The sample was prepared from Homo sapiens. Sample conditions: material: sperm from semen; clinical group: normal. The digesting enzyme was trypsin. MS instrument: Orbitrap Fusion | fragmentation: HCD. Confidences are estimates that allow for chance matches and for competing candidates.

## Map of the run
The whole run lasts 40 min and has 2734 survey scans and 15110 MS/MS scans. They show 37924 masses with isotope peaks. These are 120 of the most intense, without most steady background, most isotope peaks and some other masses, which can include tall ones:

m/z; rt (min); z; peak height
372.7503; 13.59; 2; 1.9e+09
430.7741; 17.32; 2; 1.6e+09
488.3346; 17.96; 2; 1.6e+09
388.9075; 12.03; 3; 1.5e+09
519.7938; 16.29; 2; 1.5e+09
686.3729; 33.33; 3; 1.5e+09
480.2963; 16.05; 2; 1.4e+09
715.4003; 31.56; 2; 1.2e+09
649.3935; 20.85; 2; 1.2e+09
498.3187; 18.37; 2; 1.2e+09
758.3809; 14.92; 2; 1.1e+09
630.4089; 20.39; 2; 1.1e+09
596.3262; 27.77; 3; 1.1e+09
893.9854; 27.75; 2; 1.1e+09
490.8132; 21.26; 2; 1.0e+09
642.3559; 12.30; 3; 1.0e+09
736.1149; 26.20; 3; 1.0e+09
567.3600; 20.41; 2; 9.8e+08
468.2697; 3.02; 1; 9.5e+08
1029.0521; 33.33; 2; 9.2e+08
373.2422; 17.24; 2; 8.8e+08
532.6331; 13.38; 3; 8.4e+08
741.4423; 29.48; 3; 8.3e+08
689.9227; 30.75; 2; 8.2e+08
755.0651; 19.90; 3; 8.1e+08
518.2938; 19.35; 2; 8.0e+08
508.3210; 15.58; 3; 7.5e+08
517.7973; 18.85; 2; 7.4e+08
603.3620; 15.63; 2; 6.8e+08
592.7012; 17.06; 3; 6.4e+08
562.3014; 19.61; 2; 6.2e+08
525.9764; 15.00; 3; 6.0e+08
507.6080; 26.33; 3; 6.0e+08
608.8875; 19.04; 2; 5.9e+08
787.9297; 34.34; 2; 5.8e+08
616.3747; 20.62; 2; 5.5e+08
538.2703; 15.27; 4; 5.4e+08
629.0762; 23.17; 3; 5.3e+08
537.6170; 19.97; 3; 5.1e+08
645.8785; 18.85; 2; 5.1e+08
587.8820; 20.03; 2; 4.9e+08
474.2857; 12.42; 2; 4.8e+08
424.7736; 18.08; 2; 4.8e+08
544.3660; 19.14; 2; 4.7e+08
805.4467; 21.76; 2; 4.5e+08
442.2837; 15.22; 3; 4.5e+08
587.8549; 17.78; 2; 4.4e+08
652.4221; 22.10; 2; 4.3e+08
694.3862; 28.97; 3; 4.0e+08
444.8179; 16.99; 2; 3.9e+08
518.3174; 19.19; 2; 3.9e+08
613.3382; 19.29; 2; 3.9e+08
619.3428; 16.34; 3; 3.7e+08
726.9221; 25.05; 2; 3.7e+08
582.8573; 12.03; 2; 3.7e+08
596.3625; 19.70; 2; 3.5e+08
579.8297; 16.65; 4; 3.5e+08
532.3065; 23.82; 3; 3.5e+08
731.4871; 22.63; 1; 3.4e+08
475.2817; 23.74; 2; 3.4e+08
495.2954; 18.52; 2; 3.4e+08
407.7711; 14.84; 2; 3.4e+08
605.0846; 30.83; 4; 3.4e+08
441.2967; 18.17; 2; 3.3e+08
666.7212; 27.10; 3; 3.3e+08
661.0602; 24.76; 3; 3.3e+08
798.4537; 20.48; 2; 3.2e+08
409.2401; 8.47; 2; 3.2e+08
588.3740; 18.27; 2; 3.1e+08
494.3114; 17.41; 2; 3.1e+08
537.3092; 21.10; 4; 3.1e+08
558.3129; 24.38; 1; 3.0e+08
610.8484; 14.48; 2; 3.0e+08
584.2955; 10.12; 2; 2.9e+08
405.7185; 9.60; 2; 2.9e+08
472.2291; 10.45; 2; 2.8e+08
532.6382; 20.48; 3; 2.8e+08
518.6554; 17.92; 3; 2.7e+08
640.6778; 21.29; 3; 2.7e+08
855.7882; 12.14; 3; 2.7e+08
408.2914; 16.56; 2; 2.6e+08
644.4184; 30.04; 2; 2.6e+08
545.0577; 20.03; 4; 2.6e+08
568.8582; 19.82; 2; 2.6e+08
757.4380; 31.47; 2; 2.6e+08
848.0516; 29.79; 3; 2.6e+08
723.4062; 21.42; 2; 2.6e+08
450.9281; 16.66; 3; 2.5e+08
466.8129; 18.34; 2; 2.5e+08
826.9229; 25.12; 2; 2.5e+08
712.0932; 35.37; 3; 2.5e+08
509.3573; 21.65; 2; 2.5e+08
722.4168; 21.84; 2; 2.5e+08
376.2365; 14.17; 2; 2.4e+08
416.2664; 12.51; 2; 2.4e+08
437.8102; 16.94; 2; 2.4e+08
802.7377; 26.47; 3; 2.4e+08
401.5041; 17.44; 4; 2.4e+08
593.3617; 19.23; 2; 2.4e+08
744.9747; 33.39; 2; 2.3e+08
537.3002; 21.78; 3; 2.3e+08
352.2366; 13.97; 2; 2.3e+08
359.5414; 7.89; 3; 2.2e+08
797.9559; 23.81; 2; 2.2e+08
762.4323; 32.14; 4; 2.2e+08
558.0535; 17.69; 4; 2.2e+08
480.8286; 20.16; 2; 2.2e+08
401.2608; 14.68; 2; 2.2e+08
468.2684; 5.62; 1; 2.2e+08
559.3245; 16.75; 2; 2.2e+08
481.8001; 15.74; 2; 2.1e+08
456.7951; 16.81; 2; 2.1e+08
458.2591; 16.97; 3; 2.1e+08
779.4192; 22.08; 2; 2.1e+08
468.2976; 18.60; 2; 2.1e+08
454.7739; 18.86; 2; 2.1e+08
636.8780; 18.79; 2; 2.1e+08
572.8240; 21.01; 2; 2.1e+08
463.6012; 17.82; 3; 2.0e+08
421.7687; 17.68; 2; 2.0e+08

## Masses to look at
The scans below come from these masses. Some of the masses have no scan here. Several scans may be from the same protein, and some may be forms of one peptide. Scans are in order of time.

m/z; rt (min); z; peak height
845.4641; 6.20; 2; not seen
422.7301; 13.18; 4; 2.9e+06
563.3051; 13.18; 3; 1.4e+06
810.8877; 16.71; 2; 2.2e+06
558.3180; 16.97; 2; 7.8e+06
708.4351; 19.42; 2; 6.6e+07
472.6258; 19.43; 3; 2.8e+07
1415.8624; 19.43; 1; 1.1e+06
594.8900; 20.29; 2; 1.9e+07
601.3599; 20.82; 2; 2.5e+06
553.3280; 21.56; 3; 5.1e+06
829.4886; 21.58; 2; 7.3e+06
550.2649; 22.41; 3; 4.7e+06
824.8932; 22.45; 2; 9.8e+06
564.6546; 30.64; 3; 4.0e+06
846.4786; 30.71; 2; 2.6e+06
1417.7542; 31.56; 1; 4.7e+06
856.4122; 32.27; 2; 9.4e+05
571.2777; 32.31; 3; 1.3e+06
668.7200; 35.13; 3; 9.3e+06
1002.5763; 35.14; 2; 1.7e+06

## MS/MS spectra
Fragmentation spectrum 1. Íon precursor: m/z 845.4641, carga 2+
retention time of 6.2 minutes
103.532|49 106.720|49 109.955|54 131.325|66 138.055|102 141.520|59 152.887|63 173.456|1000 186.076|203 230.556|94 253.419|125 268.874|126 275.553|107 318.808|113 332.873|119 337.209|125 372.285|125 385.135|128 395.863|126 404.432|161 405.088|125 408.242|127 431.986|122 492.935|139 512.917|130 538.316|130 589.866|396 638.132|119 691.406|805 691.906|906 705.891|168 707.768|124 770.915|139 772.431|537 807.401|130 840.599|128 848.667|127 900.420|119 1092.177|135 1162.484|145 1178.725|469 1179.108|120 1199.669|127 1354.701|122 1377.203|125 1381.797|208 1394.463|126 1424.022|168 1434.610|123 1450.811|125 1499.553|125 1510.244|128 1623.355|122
Top hit: no peptide assigned

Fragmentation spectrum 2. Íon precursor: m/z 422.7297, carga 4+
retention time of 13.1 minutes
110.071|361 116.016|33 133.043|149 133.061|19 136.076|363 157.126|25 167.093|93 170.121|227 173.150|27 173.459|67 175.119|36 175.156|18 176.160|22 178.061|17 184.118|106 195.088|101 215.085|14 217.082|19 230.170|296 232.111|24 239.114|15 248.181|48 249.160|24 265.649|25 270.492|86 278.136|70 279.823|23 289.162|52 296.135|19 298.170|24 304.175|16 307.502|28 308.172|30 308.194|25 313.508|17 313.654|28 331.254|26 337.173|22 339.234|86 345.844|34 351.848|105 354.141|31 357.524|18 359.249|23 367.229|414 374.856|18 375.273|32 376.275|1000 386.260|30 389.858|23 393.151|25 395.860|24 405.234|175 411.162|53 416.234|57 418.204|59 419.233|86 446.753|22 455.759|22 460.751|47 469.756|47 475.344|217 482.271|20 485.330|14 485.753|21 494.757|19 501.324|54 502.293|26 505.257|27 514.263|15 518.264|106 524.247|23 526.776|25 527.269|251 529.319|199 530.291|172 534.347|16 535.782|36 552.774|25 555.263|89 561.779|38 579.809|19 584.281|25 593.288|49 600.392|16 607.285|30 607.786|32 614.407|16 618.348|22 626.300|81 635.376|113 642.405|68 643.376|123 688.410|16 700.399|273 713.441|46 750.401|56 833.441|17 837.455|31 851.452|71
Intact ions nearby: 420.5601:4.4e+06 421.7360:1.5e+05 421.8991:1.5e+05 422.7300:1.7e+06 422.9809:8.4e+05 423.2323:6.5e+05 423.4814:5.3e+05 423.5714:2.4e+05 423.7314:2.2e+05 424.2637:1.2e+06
Top hit: [TMT6plex]-HYLGHTDC[Carbamidomethyl]VK[TMT6plex]
Probability: 99%
Other possibilities: n/a
Marked peaks:
m/z 376.28: y(1)
m/z 475.34: y(2)
m/z 635.38: y(3)
m/z 750.40: y(4)
m/z 851.45: y(5)
m/z 494.76: y(6)++
m/z 579.81: y(8)++
m/z 367.23: b(1)
m/z 184.12: b(1)++
m/z 530.29: b(2)
m/z 265.65: b(2)++
m/z 643.38: b(3)
m/z 700.40: b(4)
m/z 837.46: b(5)
m/z 419.23: b(5)++
m/z 279.82: b(5)+++
m/z 469.76: b(6)++
m/z 313.51: b(6)+++
m/z 527.27: b(7)++
m/z 351.85: b(7)+++
m/z 607.29: b(8)++
m/z 359.25: y(1)-NH3
m/z 618.35: y(3)-NH3
m/z 833.44: y(5)-H2O
m/z 485.75: y(6)-H2O++
m/z 514.26: y(7)-H2O++
m/z 460.75: b(6)-H2O++
m/z 518.26: b(7)-H2O++
m/z 339.23: a(1)
m/z 502.29: a(2)
m/z 167.09: int(GH-CO)
m/z 195.09: int(GH)
m/z 217.08: int(TD)
m/z 239.11: int(HT)
m/z 296.14: int(GHT)
m/z 308.17: int(LGH)
m/z 354.14: int(HTD)
m/z 411.16: int(GHTD)
m/z 110.07: immonium H
m/z 133.04: immonium C(cam)
m/z 136.08: immonium Y
m/z 230.17: intact tag
m/z 607.79: b(8)++ M+1

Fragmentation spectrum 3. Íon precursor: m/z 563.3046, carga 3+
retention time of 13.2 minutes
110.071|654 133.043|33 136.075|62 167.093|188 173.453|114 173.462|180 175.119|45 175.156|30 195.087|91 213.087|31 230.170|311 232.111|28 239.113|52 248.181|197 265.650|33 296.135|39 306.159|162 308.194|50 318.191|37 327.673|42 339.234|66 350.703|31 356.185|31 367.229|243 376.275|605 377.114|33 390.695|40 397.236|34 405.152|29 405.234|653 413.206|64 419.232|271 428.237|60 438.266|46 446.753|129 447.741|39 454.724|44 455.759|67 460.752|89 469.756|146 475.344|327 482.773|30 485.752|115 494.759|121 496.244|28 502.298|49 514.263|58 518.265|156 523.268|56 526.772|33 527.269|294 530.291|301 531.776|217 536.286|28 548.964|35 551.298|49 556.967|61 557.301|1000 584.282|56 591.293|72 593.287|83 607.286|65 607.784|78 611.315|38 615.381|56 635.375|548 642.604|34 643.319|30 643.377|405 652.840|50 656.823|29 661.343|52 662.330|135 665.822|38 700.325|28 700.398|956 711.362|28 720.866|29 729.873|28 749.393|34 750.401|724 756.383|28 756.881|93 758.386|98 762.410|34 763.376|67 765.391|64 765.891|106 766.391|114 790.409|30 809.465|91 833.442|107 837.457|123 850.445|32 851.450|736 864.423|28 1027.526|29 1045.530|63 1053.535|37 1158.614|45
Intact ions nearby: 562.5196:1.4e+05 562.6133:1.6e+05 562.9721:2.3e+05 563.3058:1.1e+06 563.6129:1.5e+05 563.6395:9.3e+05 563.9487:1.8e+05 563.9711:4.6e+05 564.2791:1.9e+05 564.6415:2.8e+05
Same neutral mass as scan 2, in a different charge state and at about the same time. The peaks in common include scan 2's b(7)++, b(8)++, y(1), y(2), y(3), y(4), y(5) and y(6)++.
Top hit: [TMT6plex]-HYLGHTDC[Carbamidomethyl]VK[TMT6plex]
Probability: 99%
Other possibilities: n/a
Marked peaks:
m/z 376.28: y(1)
m/z 475.34: y(2)
m/z 635.38: y(3)
m/z 318.19: y(3)++
m/z 750.40: y(4)
m/z 851.45: y(5)
m/z 494.76: y(6)++
m/z 1045.53: y(7)
m/z 523.27: y(7)++
m/z 1158.61: y(8)
m/z 661.34: y(9)++
m/z 367.23: b(1)
m/z 530.29: b(2)
m/z 265.65: b(2)++
m/z 643.38: b(3)
m/z 700.40: b(4)
m/z 350.70: b(4)++
m/z 837.46: b(5)
m/z 419.23: b(5)++
m/z 469.76: b(6)++
m/z 1053.54: b(7)
m/z 527.27: b(7)++
m/z 607.29: b(8)++
m/z 656.82: b(9)++
m/z 833.44: y(5)-H2O
m/z 485.75: y(6)-H2O++
m/z 1027.53: y(7)-H2O
m/z 514.26: y(7)-H2O++
m/z 460.75: b(6)-H2O++
m/z 518.27: b(7)-H2O++
m/z 339.23: a(1)
m/z 502.30: a(2)
m/z 615.38: a(3)
m/z 809.47: a(5)
m/z 557.30: p-H2O+++
m/z 167.09: int(GH-CO)
m/z 195.09: int(GH)
m/z 239.11: int(HT)
m/z 296.14: int(GHT)
m/z 377.11: int(TDC[Carbamidomethyl])
m/z 110.07: immonium H
m/z 133.04: immonium C(cam)
m/z 136.08: immonium Y
m/z 230.17: intact tag
m/z 607.78: b(8)++ M+1

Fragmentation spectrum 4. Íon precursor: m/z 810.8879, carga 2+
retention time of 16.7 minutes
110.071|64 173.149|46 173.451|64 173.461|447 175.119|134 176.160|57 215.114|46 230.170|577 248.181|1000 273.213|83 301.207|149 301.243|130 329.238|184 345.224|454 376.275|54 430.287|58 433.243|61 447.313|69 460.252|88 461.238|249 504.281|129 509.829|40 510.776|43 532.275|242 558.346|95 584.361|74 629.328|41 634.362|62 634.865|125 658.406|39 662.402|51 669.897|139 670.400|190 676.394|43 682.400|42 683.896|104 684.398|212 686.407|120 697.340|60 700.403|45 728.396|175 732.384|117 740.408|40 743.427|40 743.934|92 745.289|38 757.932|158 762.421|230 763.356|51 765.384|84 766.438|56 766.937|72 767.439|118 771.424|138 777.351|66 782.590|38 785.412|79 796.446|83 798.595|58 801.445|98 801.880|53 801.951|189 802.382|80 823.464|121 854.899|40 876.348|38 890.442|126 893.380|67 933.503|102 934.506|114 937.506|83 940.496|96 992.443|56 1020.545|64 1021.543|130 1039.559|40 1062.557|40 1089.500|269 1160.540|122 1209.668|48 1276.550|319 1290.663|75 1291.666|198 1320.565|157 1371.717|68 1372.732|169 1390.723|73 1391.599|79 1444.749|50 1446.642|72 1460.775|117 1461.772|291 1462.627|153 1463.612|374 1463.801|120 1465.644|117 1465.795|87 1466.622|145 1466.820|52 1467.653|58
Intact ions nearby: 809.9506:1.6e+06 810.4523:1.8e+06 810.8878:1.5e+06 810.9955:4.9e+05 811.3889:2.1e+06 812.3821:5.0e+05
Top hit: [TMT6plex]-AC[Carbamidomethyl]APVGC[Carbamidomethyl]SEDLGR
Probability: 99%
Other possibilities: n/a
Marked peaks:
m/z 175.12: y(1)
m/z 345.22: y(3)
m/z 460.25: y(4)
m/z 893.38: y(8)
m/z 992.44: y(9)
m/z 1089.50: y(10)
m/z 1160.54: y(11)
m/z 1320.57: y(12)
m/z 301.21: b(1)
m/z 461.24: b(2)
m/z 532.28: b(3)
m/z 629.33: b(4)
m/z 728.40: b(5)
m/z 785.41: b(6)
m/z 1276.55: b(10)
m/z 1446.64: b(12)
m/z 215.11: y(2)-NH3
m/z 876.35: y(8)-NH3
m/z 273.21: a(1)
m/z 433.24: a(2)
m/z 504.28: a(3)
m/z 700.40: a(5)
m/z 801.88: p-H2O++
m/z 230.17: intact tag
m/z 802.38: p-H2O++ M+1

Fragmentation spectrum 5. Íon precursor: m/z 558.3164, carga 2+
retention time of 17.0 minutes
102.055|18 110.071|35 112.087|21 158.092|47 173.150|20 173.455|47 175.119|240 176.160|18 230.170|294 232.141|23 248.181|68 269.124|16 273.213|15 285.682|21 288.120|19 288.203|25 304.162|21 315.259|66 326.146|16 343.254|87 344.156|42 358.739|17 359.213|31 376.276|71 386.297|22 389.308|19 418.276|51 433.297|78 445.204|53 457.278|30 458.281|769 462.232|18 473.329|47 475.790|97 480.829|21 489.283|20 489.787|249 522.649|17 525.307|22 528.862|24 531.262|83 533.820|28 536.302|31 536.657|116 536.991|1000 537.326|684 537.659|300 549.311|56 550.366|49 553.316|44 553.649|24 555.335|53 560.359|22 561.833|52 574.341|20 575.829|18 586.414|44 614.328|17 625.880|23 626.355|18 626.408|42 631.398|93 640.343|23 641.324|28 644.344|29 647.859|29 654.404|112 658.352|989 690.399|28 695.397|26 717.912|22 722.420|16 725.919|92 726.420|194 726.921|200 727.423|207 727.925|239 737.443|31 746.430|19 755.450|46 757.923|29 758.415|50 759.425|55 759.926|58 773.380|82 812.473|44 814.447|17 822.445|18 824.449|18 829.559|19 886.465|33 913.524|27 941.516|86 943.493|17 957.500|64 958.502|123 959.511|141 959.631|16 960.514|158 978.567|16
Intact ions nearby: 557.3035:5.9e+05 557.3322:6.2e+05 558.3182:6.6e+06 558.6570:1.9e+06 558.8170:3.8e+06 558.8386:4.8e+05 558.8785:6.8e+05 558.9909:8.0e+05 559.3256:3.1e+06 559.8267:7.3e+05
Top hit: [TMT6plex]-IDPVTGER
Probability: 99%
Other possibilities: n/a
Marked peaks:
m/z 175.12: y(1)
m/z 304.16: y(2)
m/z 462.23: y(4)
m/z 658.35: y(6)
m/z 773.38: y(7)
m/z 343.25: b(1)
m/z 458.28: b(2)
m/z 555.34: b(3)
m/z 654.40: b(4)
m/z 755.45: b(5)
m/z 812.47: b(6)
m/z 941.52: b(7)
m/z 158.09: y(1)-NH3
m/z 344.16: y(3)-NH3
m/z 445.20: y(4)-NH3
m/z 640.34: y(6)-H2O
m/z 641.32: y(6)-NH3
m/z 537.33: b(3)-H2O
m/z 737.44: b(5)-H2O
m/z 315.26: a(1)
m/z 626.41: a(4)
m/z 913.52: a(7)
m/z 549.31: p-H2O++
m/z 288.12: int(TGE)
m/z 102.06: immonium E
m/z 112.09: immonium R-NH3
m/z 230.17: intact tag

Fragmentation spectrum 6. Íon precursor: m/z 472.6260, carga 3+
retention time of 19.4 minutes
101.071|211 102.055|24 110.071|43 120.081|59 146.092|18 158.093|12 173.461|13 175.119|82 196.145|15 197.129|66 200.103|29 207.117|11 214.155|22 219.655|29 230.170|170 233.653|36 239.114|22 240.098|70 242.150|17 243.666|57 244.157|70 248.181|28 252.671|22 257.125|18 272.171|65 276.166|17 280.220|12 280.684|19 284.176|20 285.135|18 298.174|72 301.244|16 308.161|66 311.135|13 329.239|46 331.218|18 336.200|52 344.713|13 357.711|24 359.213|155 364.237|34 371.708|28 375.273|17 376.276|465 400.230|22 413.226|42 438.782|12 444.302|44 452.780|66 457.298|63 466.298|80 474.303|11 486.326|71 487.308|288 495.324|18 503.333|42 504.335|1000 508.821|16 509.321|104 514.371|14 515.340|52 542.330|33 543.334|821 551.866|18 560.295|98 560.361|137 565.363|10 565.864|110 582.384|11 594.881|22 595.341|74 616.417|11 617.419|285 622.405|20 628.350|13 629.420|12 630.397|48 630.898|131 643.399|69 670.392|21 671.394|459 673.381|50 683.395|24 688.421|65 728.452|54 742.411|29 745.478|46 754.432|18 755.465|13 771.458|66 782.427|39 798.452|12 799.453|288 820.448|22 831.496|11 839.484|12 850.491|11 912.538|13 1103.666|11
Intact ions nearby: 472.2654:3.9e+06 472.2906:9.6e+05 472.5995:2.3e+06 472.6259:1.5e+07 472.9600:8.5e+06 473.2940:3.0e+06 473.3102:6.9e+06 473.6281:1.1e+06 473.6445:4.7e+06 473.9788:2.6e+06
Top hit: [TMT6plex]-ELAQQIQK[TMT6plex]
Probability: 99%
Other possibilities: n/a
Marked peaks:
m/z 376.28: y(1)
m/z 504.34: y(2)
m/z 252.67: y(2)++
m/z 617.42: y(3)
m/z 745.48: y(4)
m/z 359.21: b(1)
m/z 543.33: b(3)
m/z 671.39: b(4)
m/z 799.45: b(5)
m/z 912.54: b(6)
m/z 486.33: y(2)-H2O
m/z 487.31: y(2)-NH3
m/z 244.16: y(2)-NH3++
m/z 728.45: y(4)-NH3
m/z 782.43: b(5)-NH3
m/z 331.22: a(1)
m/z 444.30: a(2)
m/z 515.34: a(3)
m/z 643.40: a(4)
m/z 771.46: a(5)
m/z 200.10: int(AQ)
m/z 214.16: int(QI-CO)
m/z 242.15: int(QI)
m/z 257.13: int(QQ)
m/z 101.07: immonium Q
m/z 102.06: immonium E
m/z 230.17: intact tag

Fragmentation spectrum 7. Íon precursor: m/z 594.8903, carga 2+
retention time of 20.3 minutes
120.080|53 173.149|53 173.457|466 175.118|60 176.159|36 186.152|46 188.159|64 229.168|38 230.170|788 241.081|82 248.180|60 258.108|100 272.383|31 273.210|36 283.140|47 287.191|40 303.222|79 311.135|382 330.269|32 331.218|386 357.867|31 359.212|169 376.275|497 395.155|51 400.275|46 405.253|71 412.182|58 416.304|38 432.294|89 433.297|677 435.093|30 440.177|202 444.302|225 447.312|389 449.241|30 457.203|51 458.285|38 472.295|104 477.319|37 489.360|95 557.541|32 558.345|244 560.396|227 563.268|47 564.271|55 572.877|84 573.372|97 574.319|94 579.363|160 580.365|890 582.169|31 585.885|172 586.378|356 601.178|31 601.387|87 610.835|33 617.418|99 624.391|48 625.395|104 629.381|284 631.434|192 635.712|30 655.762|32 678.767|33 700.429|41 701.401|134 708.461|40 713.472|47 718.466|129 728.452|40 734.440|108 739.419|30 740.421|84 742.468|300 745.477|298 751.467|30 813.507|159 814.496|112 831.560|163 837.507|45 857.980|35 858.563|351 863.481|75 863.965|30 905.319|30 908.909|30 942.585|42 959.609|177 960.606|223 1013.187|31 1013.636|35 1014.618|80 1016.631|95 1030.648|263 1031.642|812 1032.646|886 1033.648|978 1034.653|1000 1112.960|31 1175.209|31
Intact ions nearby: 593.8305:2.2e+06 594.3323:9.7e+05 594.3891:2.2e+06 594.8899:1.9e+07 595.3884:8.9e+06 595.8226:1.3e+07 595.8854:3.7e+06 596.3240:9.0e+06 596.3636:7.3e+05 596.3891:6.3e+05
Top hit: [TMT6plex]-TLNAIAK[TMT6plex]
Probability: 99%
Other possibilities: n/a
Marked peaks:
m/z 376.28: y(1)
m/z 447.31: y(2)
m/z 560.40: y(3)
m/z 631.43: y(4)
m/z 745.48: y(5)
m/z 858.56: y(6)
m/z 331.22: b(1)
m/z 444.30: b(2)
m/z 558.35: b(3)
m/z 629.38: b(4)
m/z 742.47: b(5)
m/z 813.51: b(6)
m/z 728.45: y(5)-NH3
m/z 303.22: a(1)
m/z 416.30: a(2)
m/z 601.39: a(4)
m/z 585.89: p-H2O++
m/z 586.38: p-NH3++
m/z 230.17: intact tag

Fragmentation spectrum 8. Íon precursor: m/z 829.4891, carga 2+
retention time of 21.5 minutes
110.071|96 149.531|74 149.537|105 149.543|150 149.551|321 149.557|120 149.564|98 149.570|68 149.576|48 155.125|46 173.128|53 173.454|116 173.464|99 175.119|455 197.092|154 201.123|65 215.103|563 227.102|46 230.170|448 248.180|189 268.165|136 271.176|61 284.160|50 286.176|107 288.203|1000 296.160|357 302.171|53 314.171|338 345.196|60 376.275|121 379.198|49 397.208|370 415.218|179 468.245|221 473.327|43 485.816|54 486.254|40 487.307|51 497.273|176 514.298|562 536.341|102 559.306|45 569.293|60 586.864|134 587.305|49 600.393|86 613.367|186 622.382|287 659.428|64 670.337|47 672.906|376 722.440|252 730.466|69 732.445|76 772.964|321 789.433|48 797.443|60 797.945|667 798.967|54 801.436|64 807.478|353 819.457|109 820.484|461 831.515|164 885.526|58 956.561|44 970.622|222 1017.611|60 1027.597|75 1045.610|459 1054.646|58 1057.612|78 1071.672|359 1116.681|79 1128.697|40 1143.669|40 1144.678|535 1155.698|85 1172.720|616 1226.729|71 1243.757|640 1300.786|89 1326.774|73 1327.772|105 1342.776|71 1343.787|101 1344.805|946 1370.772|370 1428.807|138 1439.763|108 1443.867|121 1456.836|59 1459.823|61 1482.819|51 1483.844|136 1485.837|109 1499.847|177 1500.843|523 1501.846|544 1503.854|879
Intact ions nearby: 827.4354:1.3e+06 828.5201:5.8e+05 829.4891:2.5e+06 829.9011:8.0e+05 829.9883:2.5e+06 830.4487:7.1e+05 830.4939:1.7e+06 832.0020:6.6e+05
Top hit: [Acetyl]-ATVTATTK[TMT6plex]VPEIR
Probability: 99%
Other possibilities: n/a
Marked peaks:
m/z 175.12: y(1)
m/z 288.20: y(2)
m/z 514.30: y(4)
m/z 613.37: y(5)
m/z 970.62: y(6)
m/z 485.82: y(6)++
m/z 1071.67: y(7)
m/z 536.34: y(7)++
m/z 1172.72: y(8)
m/z 586.86: y(8)++
m/z 1243.76: y(9)
m/z 622.38: y(9)++
m/z 1344.81: y(10)
m/z 672.91: y(10)++
m/z 1443.87: y(11)
m/z 722.44: y(11)++
m/z 772.96: y(12)++
m/z 215.10: b(2)
m/z 314.17: b(3)
m/z 415.22: b(4)
m/z 486.25: b(5)
m/z 587.31: b(6)
m/z 1045.61: b(8)
m/z 1144.68: b(9)
m/z 1370.77: b(11)
m/z 1483.84: b(12)
m/z 271.18: y(2)-NH3
m/z 497.27: y(4)-NH3
m/z 1054.65: y(7)-NH3
m/z 1155.70: y(8)-NH3
m/z 1226.73: y(9)-NH3
m/z 1327.77: y(10)-NH3
m/z 197.09: b(2)-H2O
m/z 296.16: b(3)-H2O
m/z 397.21: b(4)-H2O
m/z 468.25: b(5)-H2O
m/z 569.29: b(6)-H2O
m/z 670.34: b(7)-H2O
m/z 1027.60: b(8)-H2O
m/z 286.18: a(3)
m/z 559.31: a(6)
m/z 1017.61: a(8)
m/z 1116.68: a(9)
m/z 1342.78: a(11)
m/z 820.48: p-H2O++
m/z 173.13: int(TV-CO)
m/z 201.12: int(TV)
m/z 227.10: int(PE)
m/z 284.16: int(TVT-H2O)
m/z 302.17: int(TVT)
m/z 659.43: int(TTK[TMT6plex]V)
m/z 230.17: intact tag
m/z 1343.79: a(11) M+1

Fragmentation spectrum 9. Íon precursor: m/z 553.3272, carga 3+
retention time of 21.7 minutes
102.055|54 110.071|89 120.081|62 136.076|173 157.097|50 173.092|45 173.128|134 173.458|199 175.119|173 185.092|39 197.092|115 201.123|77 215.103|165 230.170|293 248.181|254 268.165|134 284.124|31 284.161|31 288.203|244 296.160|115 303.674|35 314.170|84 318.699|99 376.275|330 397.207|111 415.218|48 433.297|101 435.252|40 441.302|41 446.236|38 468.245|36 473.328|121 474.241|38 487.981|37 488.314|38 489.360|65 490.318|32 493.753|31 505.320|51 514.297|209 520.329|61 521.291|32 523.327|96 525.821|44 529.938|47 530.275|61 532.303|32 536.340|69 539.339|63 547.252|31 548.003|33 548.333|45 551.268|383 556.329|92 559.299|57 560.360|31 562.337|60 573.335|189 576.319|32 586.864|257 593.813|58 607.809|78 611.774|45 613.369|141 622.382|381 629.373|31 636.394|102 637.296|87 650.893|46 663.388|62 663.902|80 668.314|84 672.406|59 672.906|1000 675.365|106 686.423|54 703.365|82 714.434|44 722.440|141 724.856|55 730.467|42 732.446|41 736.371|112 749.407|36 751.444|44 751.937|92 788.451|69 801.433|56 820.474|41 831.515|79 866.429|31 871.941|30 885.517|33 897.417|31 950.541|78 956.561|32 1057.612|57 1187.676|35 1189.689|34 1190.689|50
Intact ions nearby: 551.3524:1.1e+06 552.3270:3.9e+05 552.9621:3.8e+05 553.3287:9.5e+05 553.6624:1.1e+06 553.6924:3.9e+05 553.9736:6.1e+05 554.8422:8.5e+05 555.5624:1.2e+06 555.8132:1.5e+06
Same neutral mass as scan 8, at another charge and at about the same time. Recurring here: that scan's y(2), y(4), y(5), y(7)++, y(8)++, y(9)++, y(10)++ and y(11)++.
Top hit: [Acetyl]-ATVTATTK[TMT6plex]VPEIR
Probability: 99%
Other possibilities: n/a
Marked peaks:
m/z 175.12: y(1)
m/z 288.20: y(2)
m/z 514.30: y(4)
m/z 613.37: y(5)
m/z 536.34: y(7)++
m/z 586.86: y(8)++
m/z 622.38: y(9)++
m/z 672.91: y(10)++
m/z 722.44: y(11)++
m/z 215.10: b(2)
m/z 314.17: b(3)
m/z 415.22: b(4)
m/z 663.90: y(10)-H2O++
m/z 197.09: b(2)-H2O
m/z 296.16: b(3)-H2O
m/z 397.21: b(4)-H2O
m/z 468.25: b(5)-H2O
m/z 560.36: int(TTK[TMT6plex])
m/z 102.06: immonium E
m/z 230.17: intact tag

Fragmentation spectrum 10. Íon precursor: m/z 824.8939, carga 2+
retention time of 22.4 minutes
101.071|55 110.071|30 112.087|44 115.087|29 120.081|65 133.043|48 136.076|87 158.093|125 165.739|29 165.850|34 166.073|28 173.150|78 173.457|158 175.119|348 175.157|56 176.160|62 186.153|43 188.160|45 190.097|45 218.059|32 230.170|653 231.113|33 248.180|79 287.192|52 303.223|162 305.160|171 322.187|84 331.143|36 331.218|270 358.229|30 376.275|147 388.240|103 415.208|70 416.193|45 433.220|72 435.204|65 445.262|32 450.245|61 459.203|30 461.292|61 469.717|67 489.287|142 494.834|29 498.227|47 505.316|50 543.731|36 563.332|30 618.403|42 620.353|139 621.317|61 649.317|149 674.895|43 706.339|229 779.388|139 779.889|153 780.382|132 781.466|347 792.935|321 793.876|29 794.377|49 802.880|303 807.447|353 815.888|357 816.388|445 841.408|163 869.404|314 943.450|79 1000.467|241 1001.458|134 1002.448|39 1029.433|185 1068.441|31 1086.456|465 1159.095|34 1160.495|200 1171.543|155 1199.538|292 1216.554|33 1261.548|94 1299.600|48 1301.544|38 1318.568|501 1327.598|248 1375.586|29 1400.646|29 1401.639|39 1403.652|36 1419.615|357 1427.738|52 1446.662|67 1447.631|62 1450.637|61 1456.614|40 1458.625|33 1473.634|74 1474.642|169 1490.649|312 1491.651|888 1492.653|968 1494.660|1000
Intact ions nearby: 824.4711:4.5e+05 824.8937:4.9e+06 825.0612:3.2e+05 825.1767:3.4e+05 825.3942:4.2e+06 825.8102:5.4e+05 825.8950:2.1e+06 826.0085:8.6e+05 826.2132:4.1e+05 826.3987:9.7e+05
Top hit: [TMT6plex]-TGTC[Carbamidomethyl]GYC[Carbamidomethyl]GLQFR
Probability: 99%
Other possibilities: n/a
Marked peaks:
m/z 175.12: y(1)
m/z 322.19: y(2)
m/z 450.25: y(3)
m/z 563.33: y(4)
m/z 620.35: y(5)
m/z 780.38: y(6)
m/z 943.45: y(7)
m/z 1000.47: y(8)
m/z 1160.50: y(9)
m/z 1261.55: y(10)
m/z 1318.57: y(11)
m/z 331.22: b(1)
m/z 388.24: b(2)
m/z 489.29: b(3)
m/z 649.32: b(4)
m/z 706.34: b(5)
m/z 869.40: b(6)
m/z 1029.43: b(7)
m/z 1086.46: b(8)
m/z 1199.54: b(9)
m/z 1327.60: b(10)
m/z 158.09: y(1)-NH3
m/z 305.16: y(2)-NH3
m/z 433.22: y(3)-NH3
m/z 1301.54: y(11)-NH3
m/z 1068.44: b(8)-H2O
m/z 303.22: a(1)
m/z 461.29: a(3)
m/z 841.41: a(6)
m/z 1171.54: a(9)
m/z 1299.60: a(10)
m/z 815.89: p-H2O++
m/z 218.06: int(C[Carbamidomethyl]G)
m/z 331.14: int(C[Carbamidomethyl]GL)
m/z 459.20: int(C[Carbamidomethyl]GLQ)
m/z 101.07: immonium Q
m/z 112.09: immonium R-NH3
m/z 120.08: immonium F
m/z 133.04: immonium C(cam)
m/z 136.08: immonium Y
m/z 230.17: intact tag
m/z 816.39: p-H2O++ M+1

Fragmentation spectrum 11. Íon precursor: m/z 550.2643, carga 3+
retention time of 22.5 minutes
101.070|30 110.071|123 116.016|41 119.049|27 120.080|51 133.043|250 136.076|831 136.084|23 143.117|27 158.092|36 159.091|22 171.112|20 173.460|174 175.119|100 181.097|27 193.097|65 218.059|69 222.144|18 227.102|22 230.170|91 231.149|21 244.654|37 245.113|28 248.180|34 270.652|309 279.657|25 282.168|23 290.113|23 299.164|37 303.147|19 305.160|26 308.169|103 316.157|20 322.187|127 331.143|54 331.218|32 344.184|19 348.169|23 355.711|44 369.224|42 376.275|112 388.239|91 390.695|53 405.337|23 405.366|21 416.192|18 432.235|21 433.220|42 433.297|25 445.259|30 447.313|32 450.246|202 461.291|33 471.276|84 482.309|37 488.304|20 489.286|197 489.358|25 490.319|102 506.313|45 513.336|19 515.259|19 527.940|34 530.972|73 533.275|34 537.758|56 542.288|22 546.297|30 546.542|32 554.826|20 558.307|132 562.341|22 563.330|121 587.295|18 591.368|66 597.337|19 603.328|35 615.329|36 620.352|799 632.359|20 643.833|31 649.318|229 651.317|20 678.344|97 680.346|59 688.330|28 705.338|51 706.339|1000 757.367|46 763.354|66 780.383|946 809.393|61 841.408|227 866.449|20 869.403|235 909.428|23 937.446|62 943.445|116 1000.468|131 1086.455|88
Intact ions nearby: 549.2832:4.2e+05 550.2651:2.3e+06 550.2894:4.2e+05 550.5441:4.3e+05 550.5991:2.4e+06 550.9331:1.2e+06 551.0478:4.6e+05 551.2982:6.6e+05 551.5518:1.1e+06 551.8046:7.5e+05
Same neutral mass as scan 10, in a different charge state and at about the same time. The peaks in common include that scan's y(1), y(2), y(3), y(4), y(5), y(6), y(7) and y(8).
Top hit: [TMT6plex]-TGTC[Carbamidomethyl]GYC[Carbamidomethyl]GLQFR
Probability: 99%
Other possibilities: n/a
Marked peaks:
m/z 175.12: y(1)
m/z 322.19: y(2)
m/z 450.25: y(3)
m/z 563.33: y(4)
m/z 282.17: y(4)++
m/z 620.35: y(5)
m/z 780.38: y(6)
m/z 390.70: y(6)++
m/z 943.45: y(7)
m/z 1000.47: y(8)
m/z 331.22: b(1)
m/z 388.24: b(2)
m/z 489.29: b(3)
m/z 649.32: b(4)
m/z 706.34: b(5)
m/z 869.40: b(6)
m/z 1086.46: b(8)
m/z 158.09: y(1)-NH3
m/z 305.16: y(2)-NH3
m/z 432.24: y(3)-H2O
m/z 433.22: y(3)-NH3
m/z 603.33: y(5)-NH3
m/z 763.35: y(6)-NH3
m/z 471.28: b(3)-H2O
m/z 688.33: b(5)-H2O
m/z 461.29: a(3)
m/z 678.34: a(5)
m/z 841.41: a(6)
m/z 143.12: int(GL-CO)
m/z 171.11: int(GL)
m/z 218.06: int(C[Carbamidomethyl]G)
m/z 331.14: int(C[Carbamidomethyl]GL)
m/z 101.07: immonium Q
m/z 120.08: immonium F
m/z 133.04: immonium C(cam)
m/z 136.08: immonium Y
m/z 230.17: intact tag

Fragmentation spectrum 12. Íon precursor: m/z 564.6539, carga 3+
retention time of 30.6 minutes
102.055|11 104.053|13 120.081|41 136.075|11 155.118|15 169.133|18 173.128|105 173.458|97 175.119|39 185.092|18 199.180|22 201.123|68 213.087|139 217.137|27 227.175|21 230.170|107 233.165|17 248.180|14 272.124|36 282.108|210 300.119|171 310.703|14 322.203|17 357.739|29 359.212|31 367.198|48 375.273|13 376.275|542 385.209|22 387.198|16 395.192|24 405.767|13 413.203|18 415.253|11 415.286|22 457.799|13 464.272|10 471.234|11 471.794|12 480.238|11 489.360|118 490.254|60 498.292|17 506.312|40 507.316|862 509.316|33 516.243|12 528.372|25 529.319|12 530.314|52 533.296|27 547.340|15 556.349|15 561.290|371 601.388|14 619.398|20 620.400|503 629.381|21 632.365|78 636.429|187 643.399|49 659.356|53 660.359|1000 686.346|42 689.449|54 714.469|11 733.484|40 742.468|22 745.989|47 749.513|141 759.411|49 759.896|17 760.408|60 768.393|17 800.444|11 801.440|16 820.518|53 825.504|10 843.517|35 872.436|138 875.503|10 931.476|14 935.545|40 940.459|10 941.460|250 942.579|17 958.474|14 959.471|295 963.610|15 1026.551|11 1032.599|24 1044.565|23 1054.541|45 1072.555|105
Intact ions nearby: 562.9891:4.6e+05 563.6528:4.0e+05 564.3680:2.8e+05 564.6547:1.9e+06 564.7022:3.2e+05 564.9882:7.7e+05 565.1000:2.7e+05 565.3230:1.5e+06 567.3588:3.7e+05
Top hit: [TMT6plex]-EMAVPDSLLMK[TMT6plex]
Probability: 99%
Other possibilities: n/a
Marked peaks:
m/z 376.28: y(1)
m/z 507.32: y(2)
m/z 620.40: y(3)
m/z 310.70: y(3)++
m/z 733.48: y(4)
m/z 820.52: y(5)
m/z 935.55: y(6)
m/z 1032.60: y(7)
m/z 359.21: b(1)
m/z 490.25: b(2)
m/z 561.29: b(3)
m/z 660.36: b(4)
m/z 872.44: b(6)
m/z 959.47: b(7)
m/z 1072.56: b(8)
m/z 941.46: b(7)-H2O
m/z 1054.54: b(8)-H2O
m/z 533.30: a(3)
m/z 632.37: a(4)
m/z 931.48: a(7)
m/z 1044.57: a(8)
m/z 173.13: int(SL-CO)
m/z 185.09: int(PD-CO)
m/z 199.18: int(LL-CO)
m/z 201.12: int(SL)
m/z 213.09: int(PD)
m/z 227.18: int(LL)
m/z 282.11: int(PDS-H2O)
m/z 300.12: int(PDS)
m/z 413.20: int(PDSL)
m/z 102.06: immonium E
m/z 104.05: immonium M
m/z 230.17: intact tag

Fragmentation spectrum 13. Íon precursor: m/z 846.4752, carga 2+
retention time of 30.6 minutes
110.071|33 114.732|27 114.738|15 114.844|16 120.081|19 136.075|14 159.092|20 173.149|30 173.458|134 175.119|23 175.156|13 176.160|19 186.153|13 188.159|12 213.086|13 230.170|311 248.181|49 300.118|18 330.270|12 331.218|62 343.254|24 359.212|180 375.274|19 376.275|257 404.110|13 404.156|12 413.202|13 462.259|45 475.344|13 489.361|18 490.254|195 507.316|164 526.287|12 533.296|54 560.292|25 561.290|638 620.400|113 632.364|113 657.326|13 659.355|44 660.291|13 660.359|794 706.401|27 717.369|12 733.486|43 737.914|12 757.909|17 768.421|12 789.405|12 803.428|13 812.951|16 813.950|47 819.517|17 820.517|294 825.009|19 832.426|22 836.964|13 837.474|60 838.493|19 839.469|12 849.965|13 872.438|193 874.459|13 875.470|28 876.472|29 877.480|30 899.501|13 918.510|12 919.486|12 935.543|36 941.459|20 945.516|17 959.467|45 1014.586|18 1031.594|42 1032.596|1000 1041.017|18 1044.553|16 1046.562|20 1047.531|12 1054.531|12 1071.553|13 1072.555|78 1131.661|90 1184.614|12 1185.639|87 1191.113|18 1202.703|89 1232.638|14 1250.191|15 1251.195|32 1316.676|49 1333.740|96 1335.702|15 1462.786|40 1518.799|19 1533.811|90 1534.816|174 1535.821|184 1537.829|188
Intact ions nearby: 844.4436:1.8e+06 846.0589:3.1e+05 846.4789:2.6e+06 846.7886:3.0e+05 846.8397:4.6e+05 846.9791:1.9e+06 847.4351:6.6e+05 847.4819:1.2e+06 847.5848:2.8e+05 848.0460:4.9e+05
The same neutral mass as scan 12, at another charge and at about the same time. Shared peaks include scan 12's b(8), y(1), y(2), y(3), y(4), y(5), y(6) and y(7).
Top hit: [TMT6plex]-EMAVPDSLLMK[TMT6plex]
Probability: 99%
Other possibilities: n/a
Marked peaks:
m/z 376.28: y(1)
m/z 507.32: y(2)
m/z 620.40: y(3)
m/z 733.49: y(4)
m/z 820.52: y(5)
m/z 935.54: y(6)
m/z 1032.60: y(7)
m/z 1131.66: y(8)
m/z 1202.70: y(9)
m/z 1333.74: y(10)
m/z 359.21: b(1)
m/z 490.25: b(2)
m/z 561.29: b(3)
m/z 660.36: b(4)
m/z 872.44: b(6)
m/z 959.47: b(7)
m/z 1072.56: b(8)
m/z 1185.64: b(9)
m/z 1316.68: b(10)
m/z 918.51: y(6)-NH3
m/z 1014.59: y(7)-H2O
m/z 941.46: b(7)-H2O
m/z 331.22: a(1)
m/z 462.26: a(2)
m/z 533.30: a(3)
m/z 632.36: a(4)
m/z 1044.55: a(8)
m/z 837.47: p-H2O++
m/z 213.09: int(PD)
m/z 300.12: int(PDS)
m/z 413.20: int(PDSL)
m/z 526.29: int(PDSLL)
m/z 657.33: int(PDSLLM)
m/z 230.17: intact tag

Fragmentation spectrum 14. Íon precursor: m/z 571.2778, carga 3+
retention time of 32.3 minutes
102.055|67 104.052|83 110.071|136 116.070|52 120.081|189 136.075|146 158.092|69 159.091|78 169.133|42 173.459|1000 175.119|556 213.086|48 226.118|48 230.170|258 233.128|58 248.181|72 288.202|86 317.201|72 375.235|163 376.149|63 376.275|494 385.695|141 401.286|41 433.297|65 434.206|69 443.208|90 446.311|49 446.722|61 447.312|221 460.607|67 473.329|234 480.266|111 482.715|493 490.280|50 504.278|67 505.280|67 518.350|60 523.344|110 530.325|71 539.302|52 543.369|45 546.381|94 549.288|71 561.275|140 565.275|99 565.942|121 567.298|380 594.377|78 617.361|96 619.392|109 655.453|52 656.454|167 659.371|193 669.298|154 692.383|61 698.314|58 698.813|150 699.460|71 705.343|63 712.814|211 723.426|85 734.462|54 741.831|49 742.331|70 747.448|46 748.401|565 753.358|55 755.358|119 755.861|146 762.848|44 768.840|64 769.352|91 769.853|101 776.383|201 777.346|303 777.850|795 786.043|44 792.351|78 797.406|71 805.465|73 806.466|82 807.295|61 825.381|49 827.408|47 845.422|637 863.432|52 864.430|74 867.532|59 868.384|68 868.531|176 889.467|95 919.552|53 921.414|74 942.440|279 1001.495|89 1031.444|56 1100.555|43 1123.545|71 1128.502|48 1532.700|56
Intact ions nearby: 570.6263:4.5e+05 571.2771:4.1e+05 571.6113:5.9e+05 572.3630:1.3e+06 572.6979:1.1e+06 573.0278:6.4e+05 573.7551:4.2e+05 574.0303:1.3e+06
Top hit: [TMT6plex]-SYSPYDMLESIR with a sodium ion in place of a proton (+21.982 Da) (unlocalised)
Probability: 90%
Other possibilities: n/a
Marked peaks:
m/z 175.12: y(1)
m/z 288.20: y(2)
m/z 375.24: y(3)
m/z 504.28: y(4)
m/z 617.36: y(5)
m/z 748.40: y(6)
m/z 443.21: y(7)++
m/z 698.31: y(11)++
m/z 317.20: b(1)
m/z 480.27: b(2)
m/z 567.30: b(3)
m/z 827.41: b(5)
m/z 158.09: y(1)-NH3
m/z 868.38: y(7)-NH3
m/z 434.21: y(7)-H2O++
m/z 1031.44: y(8)-NH3
m/z 1128.50: y(9)-NH3
m/z 549.29: b(3)-H2O
m/z 539.30: a(3)
m/z 565.28: p-H2O+++
m/z 102.06: immonium E
m/z 104.05: immonium M
m/z 136.08: immonium Y
m/z 230.17: intact tag

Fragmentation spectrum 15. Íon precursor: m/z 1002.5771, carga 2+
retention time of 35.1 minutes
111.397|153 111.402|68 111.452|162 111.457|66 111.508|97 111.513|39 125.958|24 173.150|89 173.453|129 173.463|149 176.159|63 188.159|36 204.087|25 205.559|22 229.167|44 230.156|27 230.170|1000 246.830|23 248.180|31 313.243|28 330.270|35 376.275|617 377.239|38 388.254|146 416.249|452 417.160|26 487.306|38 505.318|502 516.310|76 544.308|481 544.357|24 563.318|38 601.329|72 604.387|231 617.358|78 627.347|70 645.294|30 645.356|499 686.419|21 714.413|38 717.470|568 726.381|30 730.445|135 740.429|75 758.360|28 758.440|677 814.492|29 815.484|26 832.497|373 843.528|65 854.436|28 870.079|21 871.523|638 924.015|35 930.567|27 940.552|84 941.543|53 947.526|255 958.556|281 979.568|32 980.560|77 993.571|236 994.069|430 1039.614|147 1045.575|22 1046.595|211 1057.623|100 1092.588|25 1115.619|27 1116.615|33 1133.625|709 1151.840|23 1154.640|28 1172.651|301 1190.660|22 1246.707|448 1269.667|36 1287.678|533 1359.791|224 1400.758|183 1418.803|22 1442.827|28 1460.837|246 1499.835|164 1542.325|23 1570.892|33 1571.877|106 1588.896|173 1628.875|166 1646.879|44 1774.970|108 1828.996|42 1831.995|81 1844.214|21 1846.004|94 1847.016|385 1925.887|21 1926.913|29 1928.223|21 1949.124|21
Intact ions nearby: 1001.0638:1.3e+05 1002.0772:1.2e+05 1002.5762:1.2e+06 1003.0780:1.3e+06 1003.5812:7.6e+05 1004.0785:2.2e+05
Top hit: [TMT6plex]-WQTLLSVDDLVEK[TMT6plex]
Probability: 99%
Other possibilities: n/a
Marked peaks:
m/z 376.28: y(1)
m/z 505.32: y(2)
m/z 604.39: y(3)
m/z 717.47: y(4)
m/z 832.50: y(5)
m/z 947.53: y(6)
m/z 1046.60: y(7)
m/z 1133.63: y(8)
m/z 1246.71: y(9)
m/z 1359.79: y(10)
m/z 1460.84: y(11)
m/z 1588.90: y(12)
m/z 416.25: b(1)
m/z 544.31: b(2)
m/z 645.36: b(3)
m/z 758.44: b(4)
m/z 871.52: b(5)
m/z 958.56: b(6)
m/z 1057.62: b(7)
m/z 1172.65: b(8)
m/z 1287.68: b(9)
m/z 1400.76: b(10)
m/z 1499.84: b(11)
m/z 1628.88: b(12)
m/z 487.31: y(2)-H2O
m/z 814.49: y(5)-H2O
m/z 1115.62: y(8)-H2O
m/z 1442.83: y(11)-H2O
m/z 1570.89: y(12)-H2O
m/z 1571.88: y(12)-NH3
m/z 627.35: b(3)-H2O
m/z 740.43: b(4)-H2O
m/z 940.55: b(6)-H2O
m/z 1039.61: b(7)-H2O
m/z 1154.64: b(8)-H2O
m/z 1269.67: b(9)-H2O
m/z 388.25: a(1)
m/z 516.31: a(2)
m/z 617.36: a(3)
m/z 730.45: a(4)
m/z 843.53: a(5)
m/z 993.57: p-H2O++
m/z 994.07: p-NH3++
m/z 417.16: int(SVDD)
m/z 230.17: intact tag
m/z 1116.62: y(8)-H2O M+1

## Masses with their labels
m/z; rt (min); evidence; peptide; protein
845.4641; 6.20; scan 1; unknown; -
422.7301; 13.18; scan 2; [TMT6plex]-HYLGHTDC[Carbamidomethyl]VK[TMT6plex]; EML4
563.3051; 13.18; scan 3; [TMT6plex]-HYLGHTDC[Carbamidomethyl]VK[TMT6plex]; EML4
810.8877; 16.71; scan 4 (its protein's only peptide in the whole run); [TMT6plex]-AC[Carbamidomethyl]APVGC[Carbamidomethyl]SEDLGR; AZI2 (rests on one peptide)
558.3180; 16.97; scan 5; [TMT6plex]-IDPVTGER; AK8
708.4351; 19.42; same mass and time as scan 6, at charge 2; [TMT6plex]-ELAQQIQK[TMT6plex]; EIF4A1 (or a close relative)
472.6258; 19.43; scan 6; [TMT6plex]-ELAQQIQK[TMT6plex]; EIF4A1 (or a close relative)
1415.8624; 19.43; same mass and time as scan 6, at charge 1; [TMT6plex]-ELAQQIQK[TMT6plex]; EIF4A1 (or a close relative)
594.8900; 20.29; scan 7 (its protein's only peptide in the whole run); [TMT6plex]-TLNAIAK[TMT6plex]; CUTC (rests on one peptide)
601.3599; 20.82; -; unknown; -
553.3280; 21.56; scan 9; [Acetyl]-ATVTATTK[TMT6plex]VPEIR; RUVBL2
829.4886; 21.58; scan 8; [Acetyl]-ATVTATTK[TMT6plex]VPEIR; RUVBL2
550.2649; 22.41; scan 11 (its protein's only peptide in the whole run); [TMT6plex]-TGTC[Carbamidomethyl]GYC[Carbamidomethyl]GLQFR; NDUFS6 (rests on one peptide)
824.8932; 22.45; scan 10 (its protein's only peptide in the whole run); [TMT6plex]-TGTC[Carbamidomethyl]GYC[Carbamidomethyl]GLQFR; NDUFS6 (rests on one peptide)
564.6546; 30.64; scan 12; [TMT6plex]-EMAVPDSLLMK[TMT6plex]; AK8
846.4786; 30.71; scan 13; [TMT6plex]-EMAVPDSLLMK[TMT6plex]; AK8
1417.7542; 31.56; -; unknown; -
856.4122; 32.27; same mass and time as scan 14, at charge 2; [TMT6plex]-SYSPYDMLESIR and a sodium ion in place of a proton (+21.982 Da), position not fixed by the fragments; ANXA2 (or a close relative)
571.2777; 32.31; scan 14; [TMT6plex]-SYSPYDMLESIR plus a sodium ion in place of a proton (+21.982 Da), site not determined; ANXA2 (or a close relative)
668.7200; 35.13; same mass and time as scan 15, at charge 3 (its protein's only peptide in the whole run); [TMT6plex]-WQTLLSVDDLVEK[TMT6plex]; GNS (rests on one peptide)
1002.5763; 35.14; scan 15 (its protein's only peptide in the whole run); [TMT6plex]-WQTLLSVDDLVEK[TMT6plex]; GNS (rests on one peptide)

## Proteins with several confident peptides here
- Scans 5, 12 and 13: 2 peptides of Adenylate kinase 8 (AK8, Q96MA6). These scans cover residues 324-334 and 394-401 of its 479 residues.